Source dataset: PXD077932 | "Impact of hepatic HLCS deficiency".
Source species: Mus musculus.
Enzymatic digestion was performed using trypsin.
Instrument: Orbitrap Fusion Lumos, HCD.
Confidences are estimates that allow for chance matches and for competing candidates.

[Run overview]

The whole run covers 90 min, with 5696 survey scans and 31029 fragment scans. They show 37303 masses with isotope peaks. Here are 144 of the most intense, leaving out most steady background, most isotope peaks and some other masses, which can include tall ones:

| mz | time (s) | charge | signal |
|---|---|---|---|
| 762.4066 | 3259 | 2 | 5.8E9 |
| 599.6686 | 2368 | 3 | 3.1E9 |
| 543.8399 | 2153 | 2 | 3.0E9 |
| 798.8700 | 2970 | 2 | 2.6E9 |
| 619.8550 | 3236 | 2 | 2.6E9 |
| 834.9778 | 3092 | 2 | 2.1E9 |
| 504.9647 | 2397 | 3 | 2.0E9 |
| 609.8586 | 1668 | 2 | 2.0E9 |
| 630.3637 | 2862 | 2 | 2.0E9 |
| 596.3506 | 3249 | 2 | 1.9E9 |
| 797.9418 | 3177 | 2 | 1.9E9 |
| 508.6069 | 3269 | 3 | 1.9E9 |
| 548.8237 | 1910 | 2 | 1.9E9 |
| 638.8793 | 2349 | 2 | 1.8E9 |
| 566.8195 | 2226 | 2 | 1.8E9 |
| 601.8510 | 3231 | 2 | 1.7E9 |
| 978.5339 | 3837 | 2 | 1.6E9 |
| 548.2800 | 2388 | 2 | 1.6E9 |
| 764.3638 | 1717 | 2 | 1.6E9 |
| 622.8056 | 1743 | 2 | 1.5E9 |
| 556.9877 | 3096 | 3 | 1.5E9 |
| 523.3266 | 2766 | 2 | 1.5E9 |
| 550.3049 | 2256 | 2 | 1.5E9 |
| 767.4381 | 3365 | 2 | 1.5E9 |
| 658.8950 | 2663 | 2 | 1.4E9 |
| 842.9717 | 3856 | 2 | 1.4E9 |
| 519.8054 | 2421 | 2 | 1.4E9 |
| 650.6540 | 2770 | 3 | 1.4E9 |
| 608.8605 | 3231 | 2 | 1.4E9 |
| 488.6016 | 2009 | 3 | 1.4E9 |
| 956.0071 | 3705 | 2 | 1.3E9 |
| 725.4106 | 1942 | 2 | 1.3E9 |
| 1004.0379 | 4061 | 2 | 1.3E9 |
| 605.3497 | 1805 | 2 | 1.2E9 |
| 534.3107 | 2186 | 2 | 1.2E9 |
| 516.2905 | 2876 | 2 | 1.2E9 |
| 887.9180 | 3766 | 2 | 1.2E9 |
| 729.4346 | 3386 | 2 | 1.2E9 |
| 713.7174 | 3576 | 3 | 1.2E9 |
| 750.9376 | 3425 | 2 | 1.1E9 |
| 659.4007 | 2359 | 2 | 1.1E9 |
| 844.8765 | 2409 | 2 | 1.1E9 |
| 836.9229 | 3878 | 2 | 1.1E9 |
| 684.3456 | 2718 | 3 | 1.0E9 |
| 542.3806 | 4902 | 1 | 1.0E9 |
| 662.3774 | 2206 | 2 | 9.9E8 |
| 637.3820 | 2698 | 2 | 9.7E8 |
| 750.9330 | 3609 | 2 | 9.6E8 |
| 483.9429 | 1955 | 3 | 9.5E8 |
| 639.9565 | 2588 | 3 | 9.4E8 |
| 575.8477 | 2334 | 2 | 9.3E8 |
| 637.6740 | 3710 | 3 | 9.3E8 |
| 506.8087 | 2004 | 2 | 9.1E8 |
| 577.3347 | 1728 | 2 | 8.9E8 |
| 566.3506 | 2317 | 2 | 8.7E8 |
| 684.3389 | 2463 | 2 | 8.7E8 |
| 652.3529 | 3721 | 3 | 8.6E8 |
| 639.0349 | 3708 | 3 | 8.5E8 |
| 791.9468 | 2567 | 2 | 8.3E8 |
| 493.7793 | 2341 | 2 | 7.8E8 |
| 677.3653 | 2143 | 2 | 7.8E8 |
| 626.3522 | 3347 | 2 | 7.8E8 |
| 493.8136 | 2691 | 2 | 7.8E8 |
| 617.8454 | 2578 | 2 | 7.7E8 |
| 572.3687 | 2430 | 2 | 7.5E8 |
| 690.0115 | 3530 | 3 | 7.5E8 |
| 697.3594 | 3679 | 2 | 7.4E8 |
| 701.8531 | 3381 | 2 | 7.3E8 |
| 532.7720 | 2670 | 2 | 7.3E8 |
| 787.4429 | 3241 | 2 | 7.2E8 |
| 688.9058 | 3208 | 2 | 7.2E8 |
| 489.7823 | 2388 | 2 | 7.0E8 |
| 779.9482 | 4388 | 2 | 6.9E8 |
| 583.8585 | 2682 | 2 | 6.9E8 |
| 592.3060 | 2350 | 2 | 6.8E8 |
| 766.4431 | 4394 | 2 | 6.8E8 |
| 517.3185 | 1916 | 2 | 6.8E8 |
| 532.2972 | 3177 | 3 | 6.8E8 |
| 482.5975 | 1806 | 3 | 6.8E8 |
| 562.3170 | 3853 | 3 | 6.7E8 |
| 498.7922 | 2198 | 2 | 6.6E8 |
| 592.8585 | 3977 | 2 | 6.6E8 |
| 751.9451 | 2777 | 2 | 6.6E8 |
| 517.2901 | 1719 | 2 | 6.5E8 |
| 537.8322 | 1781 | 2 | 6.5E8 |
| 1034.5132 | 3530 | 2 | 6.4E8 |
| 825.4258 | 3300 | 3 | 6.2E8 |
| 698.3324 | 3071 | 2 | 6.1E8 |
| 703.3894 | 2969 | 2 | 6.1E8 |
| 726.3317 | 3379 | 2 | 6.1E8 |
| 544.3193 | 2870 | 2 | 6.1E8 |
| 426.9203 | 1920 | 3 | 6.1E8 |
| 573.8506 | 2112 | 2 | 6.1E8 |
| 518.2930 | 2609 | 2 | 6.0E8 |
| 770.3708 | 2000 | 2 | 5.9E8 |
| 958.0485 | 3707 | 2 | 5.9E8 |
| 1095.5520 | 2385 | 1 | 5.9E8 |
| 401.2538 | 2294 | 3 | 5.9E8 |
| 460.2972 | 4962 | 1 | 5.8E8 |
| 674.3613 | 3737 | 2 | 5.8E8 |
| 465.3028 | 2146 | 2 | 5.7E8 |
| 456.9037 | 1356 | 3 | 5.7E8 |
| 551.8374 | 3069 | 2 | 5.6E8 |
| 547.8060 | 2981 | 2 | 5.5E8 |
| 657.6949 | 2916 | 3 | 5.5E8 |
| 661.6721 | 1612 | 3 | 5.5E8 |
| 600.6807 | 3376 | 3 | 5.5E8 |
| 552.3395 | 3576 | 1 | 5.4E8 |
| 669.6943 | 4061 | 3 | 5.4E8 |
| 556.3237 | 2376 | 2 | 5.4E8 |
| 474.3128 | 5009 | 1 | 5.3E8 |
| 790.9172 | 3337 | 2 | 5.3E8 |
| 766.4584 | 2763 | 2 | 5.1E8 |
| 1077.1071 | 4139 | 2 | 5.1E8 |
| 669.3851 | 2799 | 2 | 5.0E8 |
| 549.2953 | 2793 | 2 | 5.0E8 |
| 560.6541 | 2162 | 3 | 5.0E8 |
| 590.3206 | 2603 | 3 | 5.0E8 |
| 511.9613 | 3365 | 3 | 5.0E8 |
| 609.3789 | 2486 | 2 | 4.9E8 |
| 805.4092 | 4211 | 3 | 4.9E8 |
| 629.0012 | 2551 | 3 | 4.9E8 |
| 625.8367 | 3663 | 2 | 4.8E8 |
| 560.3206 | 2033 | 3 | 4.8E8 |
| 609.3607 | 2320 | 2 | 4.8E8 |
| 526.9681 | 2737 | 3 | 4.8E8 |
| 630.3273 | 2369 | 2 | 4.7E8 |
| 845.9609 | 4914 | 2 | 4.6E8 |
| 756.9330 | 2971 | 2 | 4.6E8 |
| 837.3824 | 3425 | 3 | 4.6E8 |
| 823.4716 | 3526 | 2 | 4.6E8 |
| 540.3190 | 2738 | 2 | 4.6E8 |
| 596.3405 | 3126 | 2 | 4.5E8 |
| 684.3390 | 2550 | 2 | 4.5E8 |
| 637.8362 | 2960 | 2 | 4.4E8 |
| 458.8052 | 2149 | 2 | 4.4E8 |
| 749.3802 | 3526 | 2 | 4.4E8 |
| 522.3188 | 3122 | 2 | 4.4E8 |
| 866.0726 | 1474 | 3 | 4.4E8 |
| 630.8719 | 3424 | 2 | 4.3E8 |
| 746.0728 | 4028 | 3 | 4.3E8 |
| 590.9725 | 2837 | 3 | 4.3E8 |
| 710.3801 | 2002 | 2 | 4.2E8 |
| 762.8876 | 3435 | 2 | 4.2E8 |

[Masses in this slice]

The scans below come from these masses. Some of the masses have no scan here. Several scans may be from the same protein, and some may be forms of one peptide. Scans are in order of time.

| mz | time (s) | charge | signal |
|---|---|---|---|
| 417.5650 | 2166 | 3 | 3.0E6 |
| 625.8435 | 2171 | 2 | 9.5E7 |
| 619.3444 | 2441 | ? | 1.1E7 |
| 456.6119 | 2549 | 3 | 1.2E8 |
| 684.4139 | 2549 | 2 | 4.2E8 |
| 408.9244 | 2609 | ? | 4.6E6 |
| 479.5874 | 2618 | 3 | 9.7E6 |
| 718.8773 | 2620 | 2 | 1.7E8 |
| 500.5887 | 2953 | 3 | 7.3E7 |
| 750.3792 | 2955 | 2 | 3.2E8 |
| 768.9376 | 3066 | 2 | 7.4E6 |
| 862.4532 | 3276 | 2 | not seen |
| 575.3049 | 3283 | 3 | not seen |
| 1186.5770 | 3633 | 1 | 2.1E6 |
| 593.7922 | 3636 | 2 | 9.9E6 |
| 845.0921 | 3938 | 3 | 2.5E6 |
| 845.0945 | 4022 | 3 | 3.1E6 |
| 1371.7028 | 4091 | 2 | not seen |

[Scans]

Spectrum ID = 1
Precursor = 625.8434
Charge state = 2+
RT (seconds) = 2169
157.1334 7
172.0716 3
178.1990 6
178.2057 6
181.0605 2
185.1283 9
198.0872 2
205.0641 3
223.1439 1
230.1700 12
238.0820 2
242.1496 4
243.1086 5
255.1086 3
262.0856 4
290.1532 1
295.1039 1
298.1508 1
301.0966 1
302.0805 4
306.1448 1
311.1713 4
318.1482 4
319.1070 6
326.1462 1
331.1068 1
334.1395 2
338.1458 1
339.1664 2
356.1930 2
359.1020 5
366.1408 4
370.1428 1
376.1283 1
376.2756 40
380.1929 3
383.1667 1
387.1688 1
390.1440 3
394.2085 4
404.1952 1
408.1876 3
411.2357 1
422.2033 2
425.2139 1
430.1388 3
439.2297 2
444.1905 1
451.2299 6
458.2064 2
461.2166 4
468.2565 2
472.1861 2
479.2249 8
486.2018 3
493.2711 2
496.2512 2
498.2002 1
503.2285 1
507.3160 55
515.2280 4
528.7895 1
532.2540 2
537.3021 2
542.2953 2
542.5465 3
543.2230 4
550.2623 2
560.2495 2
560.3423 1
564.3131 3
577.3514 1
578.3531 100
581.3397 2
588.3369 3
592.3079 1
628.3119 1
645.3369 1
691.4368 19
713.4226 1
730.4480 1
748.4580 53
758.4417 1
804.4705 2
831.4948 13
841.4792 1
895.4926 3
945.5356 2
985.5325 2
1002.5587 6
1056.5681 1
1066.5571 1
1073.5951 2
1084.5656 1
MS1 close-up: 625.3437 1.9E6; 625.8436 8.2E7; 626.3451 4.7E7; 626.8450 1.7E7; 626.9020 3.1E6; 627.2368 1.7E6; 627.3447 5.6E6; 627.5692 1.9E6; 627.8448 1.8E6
Ranked matches:
* IAGNM[Oxidation]GLAMK[TMT6plex] | firm, 99%
Source protein: Sterol carrier protein 2 (Scp2, P32020)
Matched peaks: [(157.1334, "a2"), (172.0716, "int GN"), (185.1283, "b2"), (205.0641, "int M[Oxidation]G"), (230.1700, "cleaved tag"), (242.1496, "b3"), (243.1086, "int AGN"), (262.0856, "int NM[Oxidation]"), (318.1482, "int M[Oxidation]GL"), (319.1070, "int GNM[Oxidation]"), (339.1664, "b4-NH3"), (356.1930, "b4"), (376.1283, "int GNM[Oxidation]G"), (376.2756, "y1"), (390.1440, "int AGNM[Oxidation]"), (439.2297, "b5-CH4SO"), (486.2018, "b5-NH3"), (496.2512, "b6-CH4SO"), (503.2285, "b5"), (507.3160, "y2"), (532.2540, "a6"), (543.2230, "b6-NH3"), (560.2495, "b6"), (560.3423, "y3-H2O"), (578.3531, "y3"), (691.4368, "y4"), (748.4580, "y5"), (831.4948, "y6-CH4SO"), (895.4926, "y6"), (945.5356, "y7-CH4SO"), (1002.5587, "y8-CH4SO"), (1066.5571, "y8"), (1073.5951, "y9-CH4SO")]

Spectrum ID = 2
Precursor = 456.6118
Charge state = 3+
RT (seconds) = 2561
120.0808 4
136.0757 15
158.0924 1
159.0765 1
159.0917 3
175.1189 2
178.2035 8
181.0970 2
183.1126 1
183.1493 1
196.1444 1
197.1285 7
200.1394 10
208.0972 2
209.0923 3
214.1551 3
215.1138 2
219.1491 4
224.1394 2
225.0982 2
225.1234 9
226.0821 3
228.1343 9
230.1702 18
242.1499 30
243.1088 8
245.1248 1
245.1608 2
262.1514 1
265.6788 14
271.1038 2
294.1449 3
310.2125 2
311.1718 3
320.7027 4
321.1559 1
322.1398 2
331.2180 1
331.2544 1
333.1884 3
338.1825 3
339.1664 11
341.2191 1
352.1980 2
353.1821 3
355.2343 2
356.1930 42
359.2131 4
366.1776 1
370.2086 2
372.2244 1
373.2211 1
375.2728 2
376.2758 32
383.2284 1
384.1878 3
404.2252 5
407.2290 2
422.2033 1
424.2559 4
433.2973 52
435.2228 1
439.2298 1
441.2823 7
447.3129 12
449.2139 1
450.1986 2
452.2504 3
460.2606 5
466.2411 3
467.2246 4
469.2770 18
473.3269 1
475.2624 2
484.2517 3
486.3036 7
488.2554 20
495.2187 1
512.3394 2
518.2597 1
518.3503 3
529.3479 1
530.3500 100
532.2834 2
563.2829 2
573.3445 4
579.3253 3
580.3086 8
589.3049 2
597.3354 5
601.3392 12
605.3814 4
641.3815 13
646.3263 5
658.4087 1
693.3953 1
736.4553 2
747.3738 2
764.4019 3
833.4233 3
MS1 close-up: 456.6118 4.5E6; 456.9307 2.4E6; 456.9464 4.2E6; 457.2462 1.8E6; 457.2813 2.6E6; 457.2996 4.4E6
Ranked matches:
* LQNLQLQPGK[TMT6plex] | firm, 99%
Source protein: Sterol carrier protein 2 (Scp2, P32020)
Matched peaks: [(200.1394, "int NL-CO"), (214.1551, "a2"), (215.1138, "int QN-CO"), (224.1394, "b2-H2O"), (225.1234, "b2-NH3"), (228.1343, "int NL"), (230.1702, "cleaved tag"), (242.1499, "b2"), (243.1088, "int QN"), (265.6788, "y3++"), (338.1825, "b3-H2O"), (339.1664, "b3-NH3"), (355.2343, "int LQL"), (356.1930, "b3"), (370.2086, "int QLQ"), (376.2758, "y1"), (433.2973, "y2"), (441.2823, "a4"), (452.2504, "b4-NH3"), (469.2770, "b4"), (484.2517, "int QNLQ"), (512.3394, "y3-H2O"), (530.3500, "y3"), (579.3253, "b5-H2O"), (580.3086, "b5-NH3"), (597.3354, "b5"), (641.3815, "y4-NH3"), (658.4087, "y4"), (693.3953, "b6-NH3")]

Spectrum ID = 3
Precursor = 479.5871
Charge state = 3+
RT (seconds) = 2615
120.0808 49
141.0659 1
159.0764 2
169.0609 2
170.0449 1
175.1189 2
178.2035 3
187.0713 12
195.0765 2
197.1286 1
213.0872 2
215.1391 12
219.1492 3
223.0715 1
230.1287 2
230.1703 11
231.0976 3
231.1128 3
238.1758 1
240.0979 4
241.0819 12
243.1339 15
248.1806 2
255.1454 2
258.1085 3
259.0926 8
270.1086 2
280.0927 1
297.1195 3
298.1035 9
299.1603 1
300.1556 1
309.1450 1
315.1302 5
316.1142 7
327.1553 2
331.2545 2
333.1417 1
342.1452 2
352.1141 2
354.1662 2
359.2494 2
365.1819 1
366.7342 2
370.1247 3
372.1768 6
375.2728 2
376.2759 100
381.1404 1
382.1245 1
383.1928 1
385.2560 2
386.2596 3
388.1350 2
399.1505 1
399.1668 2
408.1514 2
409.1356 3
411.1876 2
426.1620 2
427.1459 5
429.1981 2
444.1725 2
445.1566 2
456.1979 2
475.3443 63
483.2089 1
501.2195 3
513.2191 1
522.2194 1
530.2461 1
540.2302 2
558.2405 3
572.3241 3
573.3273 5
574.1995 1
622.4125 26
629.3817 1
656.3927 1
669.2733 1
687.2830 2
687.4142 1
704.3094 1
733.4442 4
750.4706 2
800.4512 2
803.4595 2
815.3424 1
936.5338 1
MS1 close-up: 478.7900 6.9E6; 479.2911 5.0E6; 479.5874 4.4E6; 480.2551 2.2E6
Ranked matches:
* LEEEGEQFVK[TMT6plex] | firm, 99%
Source protein: Sterol carrier protein 2 (Scp2, P32020)
Matched peaks: [(120.0808, "imm. F"), (159.0764, "int EG-CO"), (169.0609, "int EG-H2O"), (187.0713, "int EG"), (215.1391, "a2"), (230.1703, "cleaved tag"), (231.0976, "int EE-CO"), (238.1758, "y2++"), (240.0979, "int EQ-H2O"), (241.0819, "int EE-H2O"), (243.1339, "b2"), (258.1085, "int EQ"), (259.0926, "int EE"), (297.1195, "int GEQ-H2O"), (298.1035, "int EEG-H2O"), (315.1302, "int GEQ"), (316.1142, "int EEG"), (354.1662, "b3-H2O"), (359.2494, "y1-NH3"), (370.1247, "int EEE-H2O"), (372.1768, "b3"), (376.2759, "y1"), (388.1350, "int EEE"), (444.1725, "int EGEQ"), (445.1566, "int EEEG"), (475.3443, "y2"), (483.2089, "b4-H2O"), (501.2195, "b4"), (530.2461, "a5"), (540.2302, "b5-H2O"), (558.2405, "b5"), (622.4125, "y3"), (669.2733, "b6-H2O"), (687.2830, "b6"), (733.4442, "y4-NH3"), (750.4706, "y4"), (815.3424, "b7"), (936.5338, "y6")]

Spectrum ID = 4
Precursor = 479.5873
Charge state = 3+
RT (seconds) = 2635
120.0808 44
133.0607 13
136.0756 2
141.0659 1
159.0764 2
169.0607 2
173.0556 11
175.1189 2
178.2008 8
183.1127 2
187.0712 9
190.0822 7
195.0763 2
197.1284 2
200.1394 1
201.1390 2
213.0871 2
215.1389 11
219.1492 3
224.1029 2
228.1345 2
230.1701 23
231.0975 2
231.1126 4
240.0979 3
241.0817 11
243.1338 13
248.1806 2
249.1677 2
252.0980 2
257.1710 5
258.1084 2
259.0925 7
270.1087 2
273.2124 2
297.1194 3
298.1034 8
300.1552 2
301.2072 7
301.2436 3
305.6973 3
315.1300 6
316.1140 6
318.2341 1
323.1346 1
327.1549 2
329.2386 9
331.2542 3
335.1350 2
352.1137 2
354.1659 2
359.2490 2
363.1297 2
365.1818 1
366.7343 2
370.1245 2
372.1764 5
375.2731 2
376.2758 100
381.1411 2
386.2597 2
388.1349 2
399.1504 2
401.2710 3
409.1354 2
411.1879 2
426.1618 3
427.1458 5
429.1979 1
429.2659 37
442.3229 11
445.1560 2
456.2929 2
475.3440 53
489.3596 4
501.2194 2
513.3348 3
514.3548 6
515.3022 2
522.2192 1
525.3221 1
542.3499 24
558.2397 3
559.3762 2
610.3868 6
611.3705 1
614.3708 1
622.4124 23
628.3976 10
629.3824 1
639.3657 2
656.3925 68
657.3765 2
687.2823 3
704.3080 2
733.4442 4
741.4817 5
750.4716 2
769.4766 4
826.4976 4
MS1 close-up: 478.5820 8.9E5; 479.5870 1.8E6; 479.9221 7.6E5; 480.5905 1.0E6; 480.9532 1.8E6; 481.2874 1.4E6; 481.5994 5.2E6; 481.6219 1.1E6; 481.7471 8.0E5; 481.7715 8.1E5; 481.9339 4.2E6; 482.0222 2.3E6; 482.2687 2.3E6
Same precursor as scan 3 and at about the same time. Shared peaks include that scan's b3, b4, b5, b6, y1, y2, y3 and y4.
Ranked matches:
* LEEEGEQFVK[TMT6plex] | firm, 99%
Source protein: Sterol carrier protein 2 (Scp2, P32020)
Matched peaks: [(120.0808, "imm. F"), (215.1389, "a2"), (230.1701, "cleaved tag"), (243.1338, "b2"), (297.1194, "int GEQ-H2O"), (298.1034, "int EEG-H2O"), (315.1300, "int GEQ"), (316.1140, "int EEG"), (354.1659, "b3-H2O"), (359.2490, "y1-NH3"), (370.1245, "int EEE-H2O"), (372.1764, "b3"), (376.2758, "y1"), (388.1349, "int EEE"), (445.1560, "int EEEG"), (475.3440, "y2"), (501.2194, "b4"), (558.2397, "b5"), (622.4124, "y3"), (687.2823, "b6"), (733.4442, "y4-NH3"), (750.4716, "y4")]

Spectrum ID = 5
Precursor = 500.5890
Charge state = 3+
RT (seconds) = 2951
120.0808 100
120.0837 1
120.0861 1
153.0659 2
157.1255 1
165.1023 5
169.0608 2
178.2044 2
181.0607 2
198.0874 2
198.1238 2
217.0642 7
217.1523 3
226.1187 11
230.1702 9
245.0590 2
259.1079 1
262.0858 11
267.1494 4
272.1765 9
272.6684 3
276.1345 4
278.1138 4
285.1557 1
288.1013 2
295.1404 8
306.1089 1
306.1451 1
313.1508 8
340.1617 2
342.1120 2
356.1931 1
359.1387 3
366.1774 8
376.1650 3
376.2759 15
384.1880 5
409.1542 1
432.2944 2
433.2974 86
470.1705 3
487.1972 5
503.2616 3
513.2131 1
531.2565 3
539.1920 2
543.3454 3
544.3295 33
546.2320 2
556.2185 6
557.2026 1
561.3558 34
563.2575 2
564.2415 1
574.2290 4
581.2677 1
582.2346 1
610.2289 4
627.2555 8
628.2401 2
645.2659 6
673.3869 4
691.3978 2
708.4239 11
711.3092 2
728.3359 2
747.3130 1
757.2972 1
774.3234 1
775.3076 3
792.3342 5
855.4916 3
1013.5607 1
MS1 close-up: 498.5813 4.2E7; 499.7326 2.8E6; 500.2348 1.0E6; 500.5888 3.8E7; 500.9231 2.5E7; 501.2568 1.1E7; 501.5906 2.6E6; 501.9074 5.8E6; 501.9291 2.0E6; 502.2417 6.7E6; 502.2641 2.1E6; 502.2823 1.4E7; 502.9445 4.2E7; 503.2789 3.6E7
Ranked matches:
* M[Oxidation]NPQSAFFQGK[TMT6plex] | firm, 99%
Source protein: Sterol carrier protein 2 (Scp2, P32020)
Matched peaks: [(120.0808, "imm. F"), (198.0874, "b2-CH4SO"), (198.1238, "int PQ-CO"), (217.1523, "y2++"), (226.1187, "int PQ"), (230.1702, "cleaved tag"), (245.0590, "b2-NH3"), (262.0858, "b2"), (272.6684, "y3-NH3++"), (276.1345, "int FQ"), (295.1404, "b3-CH4SO"), (306.1451, "int SAF"), (313.1508, "int PQS"), (340.1617, "int NPQ"), (342.1120, "b3-NH3"), (359.1387, "b3"), (376.2759, "y1"), (384.1880, "int PQSA"), (433.2974, "y2"), (470.1705, "b4-NH3"), (487.1972, "b4"), (531.2565, "int PQSAF"), (543.3454, "y3-H2O"), (544.3295, "y3-NH3"), (546.2320, "a5"), (556.2185, "b5-H2O"), (557.2026, "b5-NH3"), (561.3558, "y3"), (574.2290, "b5"), (581.2677, "b6-CH4SO"), (627.2555, "b6-H2O"), (628.2401, "b6-NH3"), (645.2659, "b6"), (691.3978, "y4-NH3"), (708.4239, "y4"), (728.3359, "b7-CH4SO"), (774.3234, "b7-H2O"), (775.3076, "b7-NH3"), (792.3342, "b7"), (855.4916, "y5"), (1013.5607, "y7")]

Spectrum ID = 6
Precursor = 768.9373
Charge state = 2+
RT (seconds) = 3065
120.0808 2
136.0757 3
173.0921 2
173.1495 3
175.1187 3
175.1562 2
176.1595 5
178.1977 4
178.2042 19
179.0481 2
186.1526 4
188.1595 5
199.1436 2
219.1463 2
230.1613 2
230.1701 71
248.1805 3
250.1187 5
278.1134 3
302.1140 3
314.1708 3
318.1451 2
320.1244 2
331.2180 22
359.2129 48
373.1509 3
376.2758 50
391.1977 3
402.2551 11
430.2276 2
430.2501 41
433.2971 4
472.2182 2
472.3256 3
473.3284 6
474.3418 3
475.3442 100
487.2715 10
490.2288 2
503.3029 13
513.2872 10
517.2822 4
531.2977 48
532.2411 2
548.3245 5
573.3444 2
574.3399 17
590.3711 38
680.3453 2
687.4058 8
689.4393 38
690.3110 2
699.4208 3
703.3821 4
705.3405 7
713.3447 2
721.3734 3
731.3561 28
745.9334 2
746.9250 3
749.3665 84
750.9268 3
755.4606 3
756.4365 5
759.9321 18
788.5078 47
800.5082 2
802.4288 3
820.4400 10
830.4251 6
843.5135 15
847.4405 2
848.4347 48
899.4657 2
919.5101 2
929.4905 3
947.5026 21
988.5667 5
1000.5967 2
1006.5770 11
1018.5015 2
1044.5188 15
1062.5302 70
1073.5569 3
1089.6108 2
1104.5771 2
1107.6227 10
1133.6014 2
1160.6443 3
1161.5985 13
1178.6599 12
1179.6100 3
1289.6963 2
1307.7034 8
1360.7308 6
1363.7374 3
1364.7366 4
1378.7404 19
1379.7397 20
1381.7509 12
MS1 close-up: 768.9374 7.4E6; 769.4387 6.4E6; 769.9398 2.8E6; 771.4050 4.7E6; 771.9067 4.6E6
Ranked matches:
* [TMT6plex]-EATW[Dioxidation]VVDVK[TMT6plex] | good, 90%
Source protein: Sterol carrier protein 2 (Scp2, P32020)
Matched peaks: [(173.0921, "int AT"), (199.1436, "int VV"), (230.1701, "cleaved tag"), (302.1140, "int TW[Dioxidation]-H2O"), (314.1708, "int VVD"), (318.1451, "int W[Dioxidation]V"), (320.1244, "int TW[Dioxidation]"), (331.2180, "a1"), (359.2129, "b1"), (376.2758, "y1"), (402.2551, "a2"), (430.2501, "b2"), (475.3442, "y2"), (490.2288, "int ATW[Dioxidation]V"), (503.3029, "a3"), (513.2872, "b3-H2O"), (531.2977, "b3"), (532.2411, "int W[Dioxidation]VVD"), (573.3444, "y3-NH3"), (590.3711, "y3"), (689.4393, "y4"), (721.3734, "a4"), (731.3561, "b4-H2O"), (749.3665, "b4"), (759.9321, "prec-H2O++"), (788.5078, "y5"), (820.4400, "a5"), (830.4251, "b5-H2O"), (848.4347, "b5"), (919.5101, "a6"), (929.4905, "b6-H2O"), (947.5026, "b6"), (988.5667, "y6-H2O"), (1006.5770, "y6"), (1044.5188, "b7-H2O"), (1062.5302, "b7"), (1089.6108, "y7-H2O"), (1107.6227, "y7"), (1133.6014, "a8"), (1160.6443, "y8-H2O"), (1161.5985, "b8"), (1178.6599, "y8")]

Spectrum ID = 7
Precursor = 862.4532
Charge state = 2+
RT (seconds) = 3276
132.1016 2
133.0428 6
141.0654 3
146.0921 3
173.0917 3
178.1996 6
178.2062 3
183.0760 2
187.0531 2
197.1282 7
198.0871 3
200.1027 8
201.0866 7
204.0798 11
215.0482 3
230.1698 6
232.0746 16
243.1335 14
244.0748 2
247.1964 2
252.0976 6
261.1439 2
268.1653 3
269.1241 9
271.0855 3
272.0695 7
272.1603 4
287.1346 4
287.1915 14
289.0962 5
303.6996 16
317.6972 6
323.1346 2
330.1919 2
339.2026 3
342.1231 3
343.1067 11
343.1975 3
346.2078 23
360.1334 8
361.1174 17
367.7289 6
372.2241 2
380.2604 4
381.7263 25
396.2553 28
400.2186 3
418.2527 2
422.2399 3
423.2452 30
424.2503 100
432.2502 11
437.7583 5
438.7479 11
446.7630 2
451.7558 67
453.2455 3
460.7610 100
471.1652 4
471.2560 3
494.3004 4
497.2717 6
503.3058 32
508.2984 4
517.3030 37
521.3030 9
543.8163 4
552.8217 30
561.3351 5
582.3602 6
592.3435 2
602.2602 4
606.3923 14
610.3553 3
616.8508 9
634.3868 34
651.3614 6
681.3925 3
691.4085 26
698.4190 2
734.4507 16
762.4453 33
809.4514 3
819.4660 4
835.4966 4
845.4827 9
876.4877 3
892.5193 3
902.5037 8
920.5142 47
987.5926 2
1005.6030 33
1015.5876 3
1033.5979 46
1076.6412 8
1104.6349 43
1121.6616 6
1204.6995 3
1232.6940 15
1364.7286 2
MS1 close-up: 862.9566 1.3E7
Ranked matches:
* [TMT6plex]-GHPLGATGLAQC[Carbamidomethyl]AEL | firm, 99%
Source protein: Sterol carrier protein 2 (Scp2, P32020)
Matched peaks: [(132.1016, "y1"), (133.0428, "imm. C(cam)"), (173.0917, "int AT"), (183.0760, "int AE-H2O"), (200.1027, "int AQ"), (201.0866, "int AE"), (204.0798, "int C[Carbamidomethyl]A-CO"), (230.1698, "cleaved tag"), (232.0746, "int C[Carbamidomethyl]A"), (243.1335, "y2-H2O"), (261.1439, "y2"), (268.1653, "int PLG"), (272.1603, "int TGL"), (287.1346, "int GATG"), (287.1915, "b1"), (289.0962, "int QC[Carbamidomethyl]"), (339.2026, "int PLGA"), (343.1067, "int C[Carbamidomethyl]AE-H2O"), (343.1975, "int LGAT"), (360.1334, "int AQC[Carbamidomethyl]"), (361.1174, "int C[Carbamidomethyl]AE"), (396.2553, "a2"), (423.2452, "b7-H2O++"), (424.2503, "b2"), (432.2502, "b7++"), (451.7558, "b8-H2O++"), (460.7610, "b8++"), (497.2717, "int PLGATG"), (508.2984, "b9-H2O++"), (517.3030, "b9++"), (521.3030, "b3"), (543.8163, "b10-H2O++"), (552.8217, "b10++"), (602.2602, "y5-H2O"), (606.3923, "a4"), (616.8508, "b11++"), (634.3868, "b4"), (691.4085, "b5"), (734.4507, "a6"), (762.4453, "b6"), (845.4827, "b7-H2O"), (892.5193, "a8"), (902.5037, "b8-H2O"), (920.5142, "b8"), (1005.6030, "a9"), (1015.5876, "b9-H2O"), (1033.5979, "b9"), (1076.6412, "a10"), (1104.6349, "b10"), (1204.6995, "a11"), (1232.6940, "b11")]

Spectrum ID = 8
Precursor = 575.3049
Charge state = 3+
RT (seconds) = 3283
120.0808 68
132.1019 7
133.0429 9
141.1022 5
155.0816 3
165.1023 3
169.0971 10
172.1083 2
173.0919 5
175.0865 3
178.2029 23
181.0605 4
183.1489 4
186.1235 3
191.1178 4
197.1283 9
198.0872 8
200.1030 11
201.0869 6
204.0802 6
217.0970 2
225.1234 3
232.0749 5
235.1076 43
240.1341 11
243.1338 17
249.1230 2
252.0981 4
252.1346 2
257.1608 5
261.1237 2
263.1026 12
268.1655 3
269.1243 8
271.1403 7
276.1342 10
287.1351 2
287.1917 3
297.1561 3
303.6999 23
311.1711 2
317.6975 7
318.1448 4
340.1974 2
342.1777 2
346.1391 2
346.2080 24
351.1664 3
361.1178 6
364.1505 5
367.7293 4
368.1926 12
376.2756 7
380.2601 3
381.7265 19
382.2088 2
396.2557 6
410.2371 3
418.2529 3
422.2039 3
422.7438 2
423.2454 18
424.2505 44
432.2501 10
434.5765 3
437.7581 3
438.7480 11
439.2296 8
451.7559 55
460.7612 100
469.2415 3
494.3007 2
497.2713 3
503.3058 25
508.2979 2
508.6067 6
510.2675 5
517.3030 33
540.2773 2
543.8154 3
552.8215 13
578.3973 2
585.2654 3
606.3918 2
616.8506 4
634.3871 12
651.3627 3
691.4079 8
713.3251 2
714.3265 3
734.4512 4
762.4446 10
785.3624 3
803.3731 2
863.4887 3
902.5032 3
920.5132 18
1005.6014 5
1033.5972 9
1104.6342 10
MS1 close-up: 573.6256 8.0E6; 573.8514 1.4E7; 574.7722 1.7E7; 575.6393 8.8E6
The same neutral mass as scan 7, at another charge and at about the same time. The peaks in common include that scan's b8, b8++, b9, b9++, b10, b10++, b11++ and y1.
Ranked matches:
* [TMT6plex]-GHPLGATGLAQC[Carbamidomethyl]AEL | firm, 99%
Source protein: Sterol carrier protein 2 (Scp2, P32020)
Matched peaks: [(132.1019, "y1"), (133.0429, "imm. C(cam)"), (155.0816, "int AT-H2O"), (172.1083, "int AQ-CO"), (173.0919, "int AT"), (200.1030, "int AQ"), (201.0869, "int AE"), (204.0802, "int C[Carbamidomethyl]A-CO"), (232.0749, "int C[Carbamidomethyl]A"), (243.1338, "y2-H2O"), (268.1655, "int PLG"), (287.1351, "int GATG"), (287.1917, "b1"), (317.6975, "b4++"), (346.2080, "b5++"), (361.1178, "int C[Carbamidomethyl]AE"), (381.7265, "b6++"), (396.2557, "a2"), (423.2454, "b7-H2O++"), (424.2505, "b2"), (432.2501, "b7++"), (451.7559, "b8-H2O++"), (460.7612, "b8++"), (497.2713, "int PLGATG"), (508.2979, "b9-H2O++"), (517.3030, "b9++"), (543.8154, "b10-H2O++"), (552.8215, "b10++"), (606.3918, "a4"), (616.8506, "b11++"), (634.3871, "b4"), (691.4079, "b5"), (734.4512, "a6"), (762.4446, "b6"), (863.4887, "b7"), (902.5032, "b8-H2O"), (920.5132, "b8"), (1005.6014, "a9"), (1033.5972, "b9"), (1104.6342, "b10")]

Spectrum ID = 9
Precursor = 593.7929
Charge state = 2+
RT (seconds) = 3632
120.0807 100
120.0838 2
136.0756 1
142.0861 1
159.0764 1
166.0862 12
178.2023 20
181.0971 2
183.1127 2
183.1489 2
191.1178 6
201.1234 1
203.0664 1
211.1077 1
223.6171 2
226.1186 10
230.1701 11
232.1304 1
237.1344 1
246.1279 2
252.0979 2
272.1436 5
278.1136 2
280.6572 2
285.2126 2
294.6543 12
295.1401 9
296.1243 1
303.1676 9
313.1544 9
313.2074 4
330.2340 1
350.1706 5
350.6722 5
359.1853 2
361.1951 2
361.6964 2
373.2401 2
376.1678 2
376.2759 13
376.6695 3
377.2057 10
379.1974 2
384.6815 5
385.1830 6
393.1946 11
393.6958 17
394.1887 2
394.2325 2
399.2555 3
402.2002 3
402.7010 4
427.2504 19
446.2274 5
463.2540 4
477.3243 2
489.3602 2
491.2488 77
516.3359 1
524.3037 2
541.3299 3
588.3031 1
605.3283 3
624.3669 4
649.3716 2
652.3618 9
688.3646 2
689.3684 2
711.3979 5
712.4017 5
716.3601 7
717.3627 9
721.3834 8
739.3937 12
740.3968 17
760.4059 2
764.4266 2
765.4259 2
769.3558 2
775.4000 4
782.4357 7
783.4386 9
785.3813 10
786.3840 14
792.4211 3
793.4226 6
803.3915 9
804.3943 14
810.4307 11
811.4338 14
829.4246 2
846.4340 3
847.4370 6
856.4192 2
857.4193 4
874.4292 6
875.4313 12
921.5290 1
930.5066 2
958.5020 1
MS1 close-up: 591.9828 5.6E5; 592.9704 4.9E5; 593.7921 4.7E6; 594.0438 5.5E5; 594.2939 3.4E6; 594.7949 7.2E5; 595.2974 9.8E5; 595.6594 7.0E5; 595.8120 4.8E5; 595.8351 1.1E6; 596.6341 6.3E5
Ranked matches:
* [TMT6plex]-M[Oxidation]NPQSAFF | firm, 99%
Source protein: Sterol carrier protein 2 (Scp2, P32020)
Matched peaks: [(120.0807, "imm. F"), (166.0862, "y1"), (230.1701, "cleaved tag"), (313.1544, "y2"), (377.2057, "b1"), (427.2504, "b2-CH4SO"), (463.2540, "a2"), (491.2488, "b2"), (524.3037, "b3-CH4SO"), (588.3031, "b3"), (652.3618, "b4-CH4SO"), (688.3646, "a4"), (716.3601, "b4"), (739.3937, "b5-CH4SO"), (775.4000, "a5"), (785.3813, "b5-H2O"), (803.3915, "b5"), (810.4307, "b6-CH4SO"), (846.4340, "a6"), (856.4192, "b6-H2O"), (874.4292, "b6")]

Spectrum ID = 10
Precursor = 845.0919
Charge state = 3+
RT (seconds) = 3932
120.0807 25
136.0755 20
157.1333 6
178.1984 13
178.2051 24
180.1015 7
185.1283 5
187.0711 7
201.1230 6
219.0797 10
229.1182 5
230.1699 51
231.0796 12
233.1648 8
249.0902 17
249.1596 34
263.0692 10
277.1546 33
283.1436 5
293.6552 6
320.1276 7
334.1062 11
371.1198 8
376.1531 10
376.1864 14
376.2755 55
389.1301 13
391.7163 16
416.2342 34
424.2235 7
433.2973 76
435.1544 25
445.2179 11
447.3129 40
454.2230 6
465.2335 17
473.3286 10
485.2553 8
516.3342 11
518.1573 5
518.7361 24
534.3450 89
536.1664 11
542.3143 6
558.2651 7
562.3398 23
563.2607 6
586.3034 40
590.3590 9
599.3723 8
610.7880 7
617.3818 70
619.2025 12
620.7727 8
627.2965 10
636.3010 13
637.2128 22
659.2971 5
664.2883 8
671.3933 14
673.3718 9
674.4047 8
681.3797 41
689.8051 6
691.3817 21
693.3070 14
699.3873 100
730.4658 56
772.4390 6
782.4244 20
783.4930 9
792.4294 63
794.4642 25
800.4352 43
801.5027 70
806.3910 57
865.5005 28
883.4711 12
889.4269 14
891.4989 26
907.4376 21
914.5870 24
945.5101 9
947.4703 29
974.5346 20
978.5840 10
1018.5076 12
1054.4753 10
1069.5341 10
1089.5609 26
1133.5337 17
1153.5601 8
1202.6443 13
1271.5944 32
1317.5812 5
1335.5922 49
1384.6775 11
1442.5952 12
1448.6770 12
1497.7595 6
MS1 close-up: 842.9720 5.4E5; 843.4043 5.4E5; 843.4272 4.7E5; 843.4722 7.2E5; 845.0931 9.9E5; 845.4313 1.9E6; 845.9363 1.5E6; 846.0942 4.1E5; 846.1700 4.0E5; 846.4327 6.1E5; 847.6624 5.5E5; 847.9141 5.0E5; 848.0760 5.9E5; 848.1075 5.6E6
Ranked matches:
* [TMT6plex]-ADC[Carbamidomethyl]TITM[Dioxidation]ADSDLLALM[Oxidation]TGK[TMT6plex] | good, 85%
Source protein: Sterol carrier protein 2 (Scp2, P32020)
Matched peaks: [(230.1699, "cleaved tag"), (376.2755, "y1"), (416.2342, "b2"), (433.2973, "y2"), (516.3342, "y3-H2O"), (534.3450, "y3"), (617.3818, "y4-CH4SO"), (659.2971, "b4-H2O"), (681.3797, "y4"), (730.4658, "y5-CH4SO"), (794.4642, "y5"), (801.5027, "y6-CH4SO"), (865.5005, "y6"), (914.5870, "y7-CH4SO"), (978.5840, "y7"), (1054.4753, "b7"), (1442.5952, "b11")]

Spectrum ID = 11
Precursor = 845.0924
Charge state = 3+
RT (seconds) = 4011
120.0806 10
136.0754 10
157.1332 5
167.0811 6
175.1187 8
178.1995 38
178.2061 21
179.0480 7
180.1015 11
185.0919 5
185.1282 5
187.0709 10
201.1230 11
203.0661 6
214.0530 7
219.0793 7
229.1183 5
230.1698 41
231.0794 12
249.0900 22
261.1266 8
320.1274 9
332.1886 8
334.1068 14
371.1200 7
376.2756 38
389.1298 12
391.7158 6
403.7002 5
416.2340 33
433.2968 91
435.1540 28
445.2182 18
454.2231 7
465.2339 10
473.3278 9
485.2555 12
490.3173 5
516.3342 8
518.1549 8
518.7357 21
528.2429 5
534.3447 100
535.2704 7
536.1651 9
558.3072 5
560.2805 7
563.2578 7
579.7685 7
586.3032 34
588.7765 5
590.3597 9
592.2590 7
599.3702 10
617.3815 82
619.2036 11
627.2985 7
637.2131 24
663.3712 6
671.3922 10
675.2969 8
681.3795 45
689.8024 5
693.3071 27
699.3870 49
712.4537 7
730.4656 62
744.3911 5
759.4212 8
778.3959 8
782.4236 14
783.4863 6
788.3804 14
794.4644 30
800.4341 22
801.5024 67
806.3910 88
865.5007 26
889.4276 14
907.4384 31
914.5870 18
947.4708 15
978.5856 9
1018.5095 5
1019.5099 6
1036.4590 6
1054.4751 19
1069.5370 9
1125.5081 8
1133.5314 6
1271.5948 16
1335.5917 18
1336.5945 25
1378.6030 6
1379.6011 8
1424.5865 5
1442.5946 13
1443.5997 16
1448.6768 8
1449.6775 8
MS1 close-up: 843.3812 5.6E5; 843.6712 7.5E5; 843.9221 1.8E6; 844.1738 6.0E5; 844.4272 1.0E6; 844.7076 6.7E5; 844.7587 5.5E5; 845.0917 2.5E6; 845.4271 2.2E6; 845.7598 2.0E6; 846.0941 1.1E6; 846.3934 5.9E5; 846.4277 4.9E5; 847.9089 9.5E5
The same precursor as scan 10. The peaks in common include scan 10's b11, y1, y2, y3, y4, y5, y6 and y7.
Ranked matches:
* [TMT6plex]-ADC[Carbamidomethyl]TITM[Dioxidation]ADSDLLALM[Oxidation]TGK[TMT6plex] | good, 85%
Source protein: Sterol carrier protein 2 (Scp2, P32020)
Matched peaks: [(230.1698, "cleaved tag"), (332.1886, "y4-H2O++"), (376.2756, "y1"), (389.1298, "int ADSD"), (416.2340, "b2"), (433.2968, "y2"), (516.3342, "y3-H2O"), (534.3447, "y3"), (617.3815, "y4-CH4SO"), (663.3712, "y4-H2O"), (681.3795, "y4"), (730.4656, "y5-CH4SO"), (794.4644, "y5"), (801.5024, "y6-CH4SO"), (865.5007, "y6"), (914.5870, "y7-CH4SO"), (978.5856, "y7"), (1036.4590, "b7-H2O"), (1054.4751, "b7"), (1125.5081, "b8"), (1424.5865, "b11-H2O"), (1442.5946, "b11"), (1443.5997, "b11 M+1")]

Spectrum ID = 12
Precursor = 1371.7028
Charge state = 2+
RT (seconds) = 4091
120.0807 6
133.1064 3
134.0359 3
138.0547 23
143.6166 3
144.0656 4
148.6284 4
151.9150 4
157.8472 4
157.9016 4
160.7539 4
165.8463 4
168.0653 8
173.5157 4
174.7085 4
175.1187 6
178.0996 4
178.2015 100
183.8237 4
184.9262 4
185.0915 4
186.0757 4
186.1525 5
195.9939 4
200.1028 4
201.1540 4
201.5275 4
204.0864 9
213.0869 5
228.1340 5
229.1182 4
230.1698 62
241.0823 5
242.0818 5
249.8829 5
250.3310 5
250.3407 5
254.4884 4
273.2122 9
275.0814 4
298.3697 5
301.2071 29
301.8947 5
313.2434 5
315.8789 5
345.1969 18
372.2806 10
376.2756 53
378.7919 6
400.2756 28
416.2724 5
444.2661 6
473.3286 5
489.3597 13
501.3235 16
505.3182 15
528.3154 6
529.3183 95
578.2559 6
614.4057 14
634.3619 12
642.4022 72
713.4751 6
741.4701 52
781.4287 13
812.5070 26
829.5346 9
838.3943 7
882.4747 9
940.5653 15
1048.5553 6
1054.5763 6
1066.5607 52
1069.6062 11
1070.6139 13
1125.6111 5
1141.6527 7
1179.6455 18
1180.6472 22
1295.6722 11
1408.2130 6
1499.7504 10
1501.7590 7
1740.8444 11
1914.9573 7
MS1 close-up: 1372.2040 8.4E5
Ranked matches:
* [TMT6plex]-AVEIVAQEM[Oxidation]MTDLPSTFEEK[TMT6plex] | tentative, 55%
* [TMT6plex]-AVEIVAQEMM[Oxidation]TDLPSTFEEK[TMT6plex] | tentative, 45%
These differ only in where the modification sits.
Source protein: Sterol carrier protein 2 (Scp2, P32020)
Matched peaks (best match): [(120.0807, "imm. F"), (185.0915, "int PS"), (200.1028, "int AQ"), (229.1182, "int VE"), (230.1698, "cleaved tag"), (273.2122, "a1"), (301.2071, "b1"), (372.2806, "a2"), (376.2756, "y1"), (400.2756, "b2"), (501.3235, "a3"), (505.3182, "y2"), (529.3183, "b3"), (614.4057, "a4"), (634.3619, "y3"), (642.4022, "b4"), (713.4751, "a5"), (741.4701, "b5"), (781.4287, "y4"), (812.5070, "b6"), (882.4747, "y5"), (940.5653, "b7"), (1048.5553, "y7-H2O"), (1066.5607, "y7"), (1069.6062, "b8"), (1070.6139, "b8 M+1"), (1179.6455, "y8"), (1180.6472, "y8 M+1"), (1499.7504, "b12-CH4SO")]

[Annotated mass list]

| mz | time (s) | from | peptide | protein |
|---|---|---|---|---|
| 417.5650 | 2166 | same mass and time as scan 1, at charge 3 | IAGNM[Oxidation]GLAMK[TMT6plex] | Scp2 |
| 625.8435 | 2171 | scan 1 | IAGNM[Oxidation]GLAMK[TMT6plex] | Scp2 |
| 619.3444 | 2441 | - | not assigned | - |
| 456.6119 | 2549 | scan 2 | LQNLQLQPGK[TMT6plex] | Scp2 |
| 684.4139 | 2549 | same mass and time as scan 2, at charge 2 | LQNLQLQPGK[TMT6plex] | Scp2 |
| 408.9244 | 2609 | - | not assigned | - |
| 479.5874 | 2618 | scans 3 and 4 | LEEEGEQFVK[TMT6plex] | Scp2 |
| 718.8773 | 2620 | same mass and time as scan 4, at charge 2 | LEEEGEQFVK[TMT6plex] | Scp2 |
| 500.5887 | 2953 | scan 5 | M[Oxidation]NPQSAFFQGK[TMT6plex] | Scp2 |
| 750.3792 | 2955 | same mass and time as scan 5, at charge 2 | M[Oxidation]NPQSAFFQGK[TMT6plex] | Scp2 |
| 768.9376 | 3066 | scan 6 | [TMT6plex]-EATW[Dioxidation]VVDVK[TMT6plex] | Scp2 |
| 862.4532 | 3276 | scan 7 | [TMT6plex]-GHPLGATGLAQC[Carbamidomethyl]AEL | Scp2 |
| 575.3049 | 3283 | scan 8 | [TMT6plex]-GHPLGATGLAQC[Carbamidomethyl]AEL | Scp2 |
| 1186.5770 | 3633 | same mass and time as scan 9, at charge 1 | [TMT6plex]-M[Oxidation]NPQSAFF | Scp2 |
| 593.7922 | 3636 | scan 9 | [TMT6plex]-M[Oxidation]NPQSAFF | Scp2 |
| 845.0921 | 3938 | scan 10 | [TMT6plex]-ADC[Carbamidomethyl]TITM[Dioxidation]ADSDLLALM[Oxidation]TGK[TMT6plex] | Scp2 |
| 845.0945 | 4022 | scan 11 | [TMT6plex]-ADC[Carbamidomethyl]TITM[Dioxidation]ADSDLLALM[Oxidation]TGK[TMT6plex] | Scp2 |
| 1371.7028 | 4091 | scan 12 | [TMT6plex]-AVEIVAQEM[Oxidation]MTDLPSTFEEK[TMT6plex] (site uncertain) | Scp2 |

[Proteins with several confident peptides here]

- Scans 1, 2, 3, 4, 5, 6, 7, 8, 9, 10, 11 and 12: 9 peptides of Sterol carrier protein 2 (Scp2, P32020). These scans cover residues 251-270, 354-368, 444-453, 471-479, 493-522 and 525-544 of its 547 residues.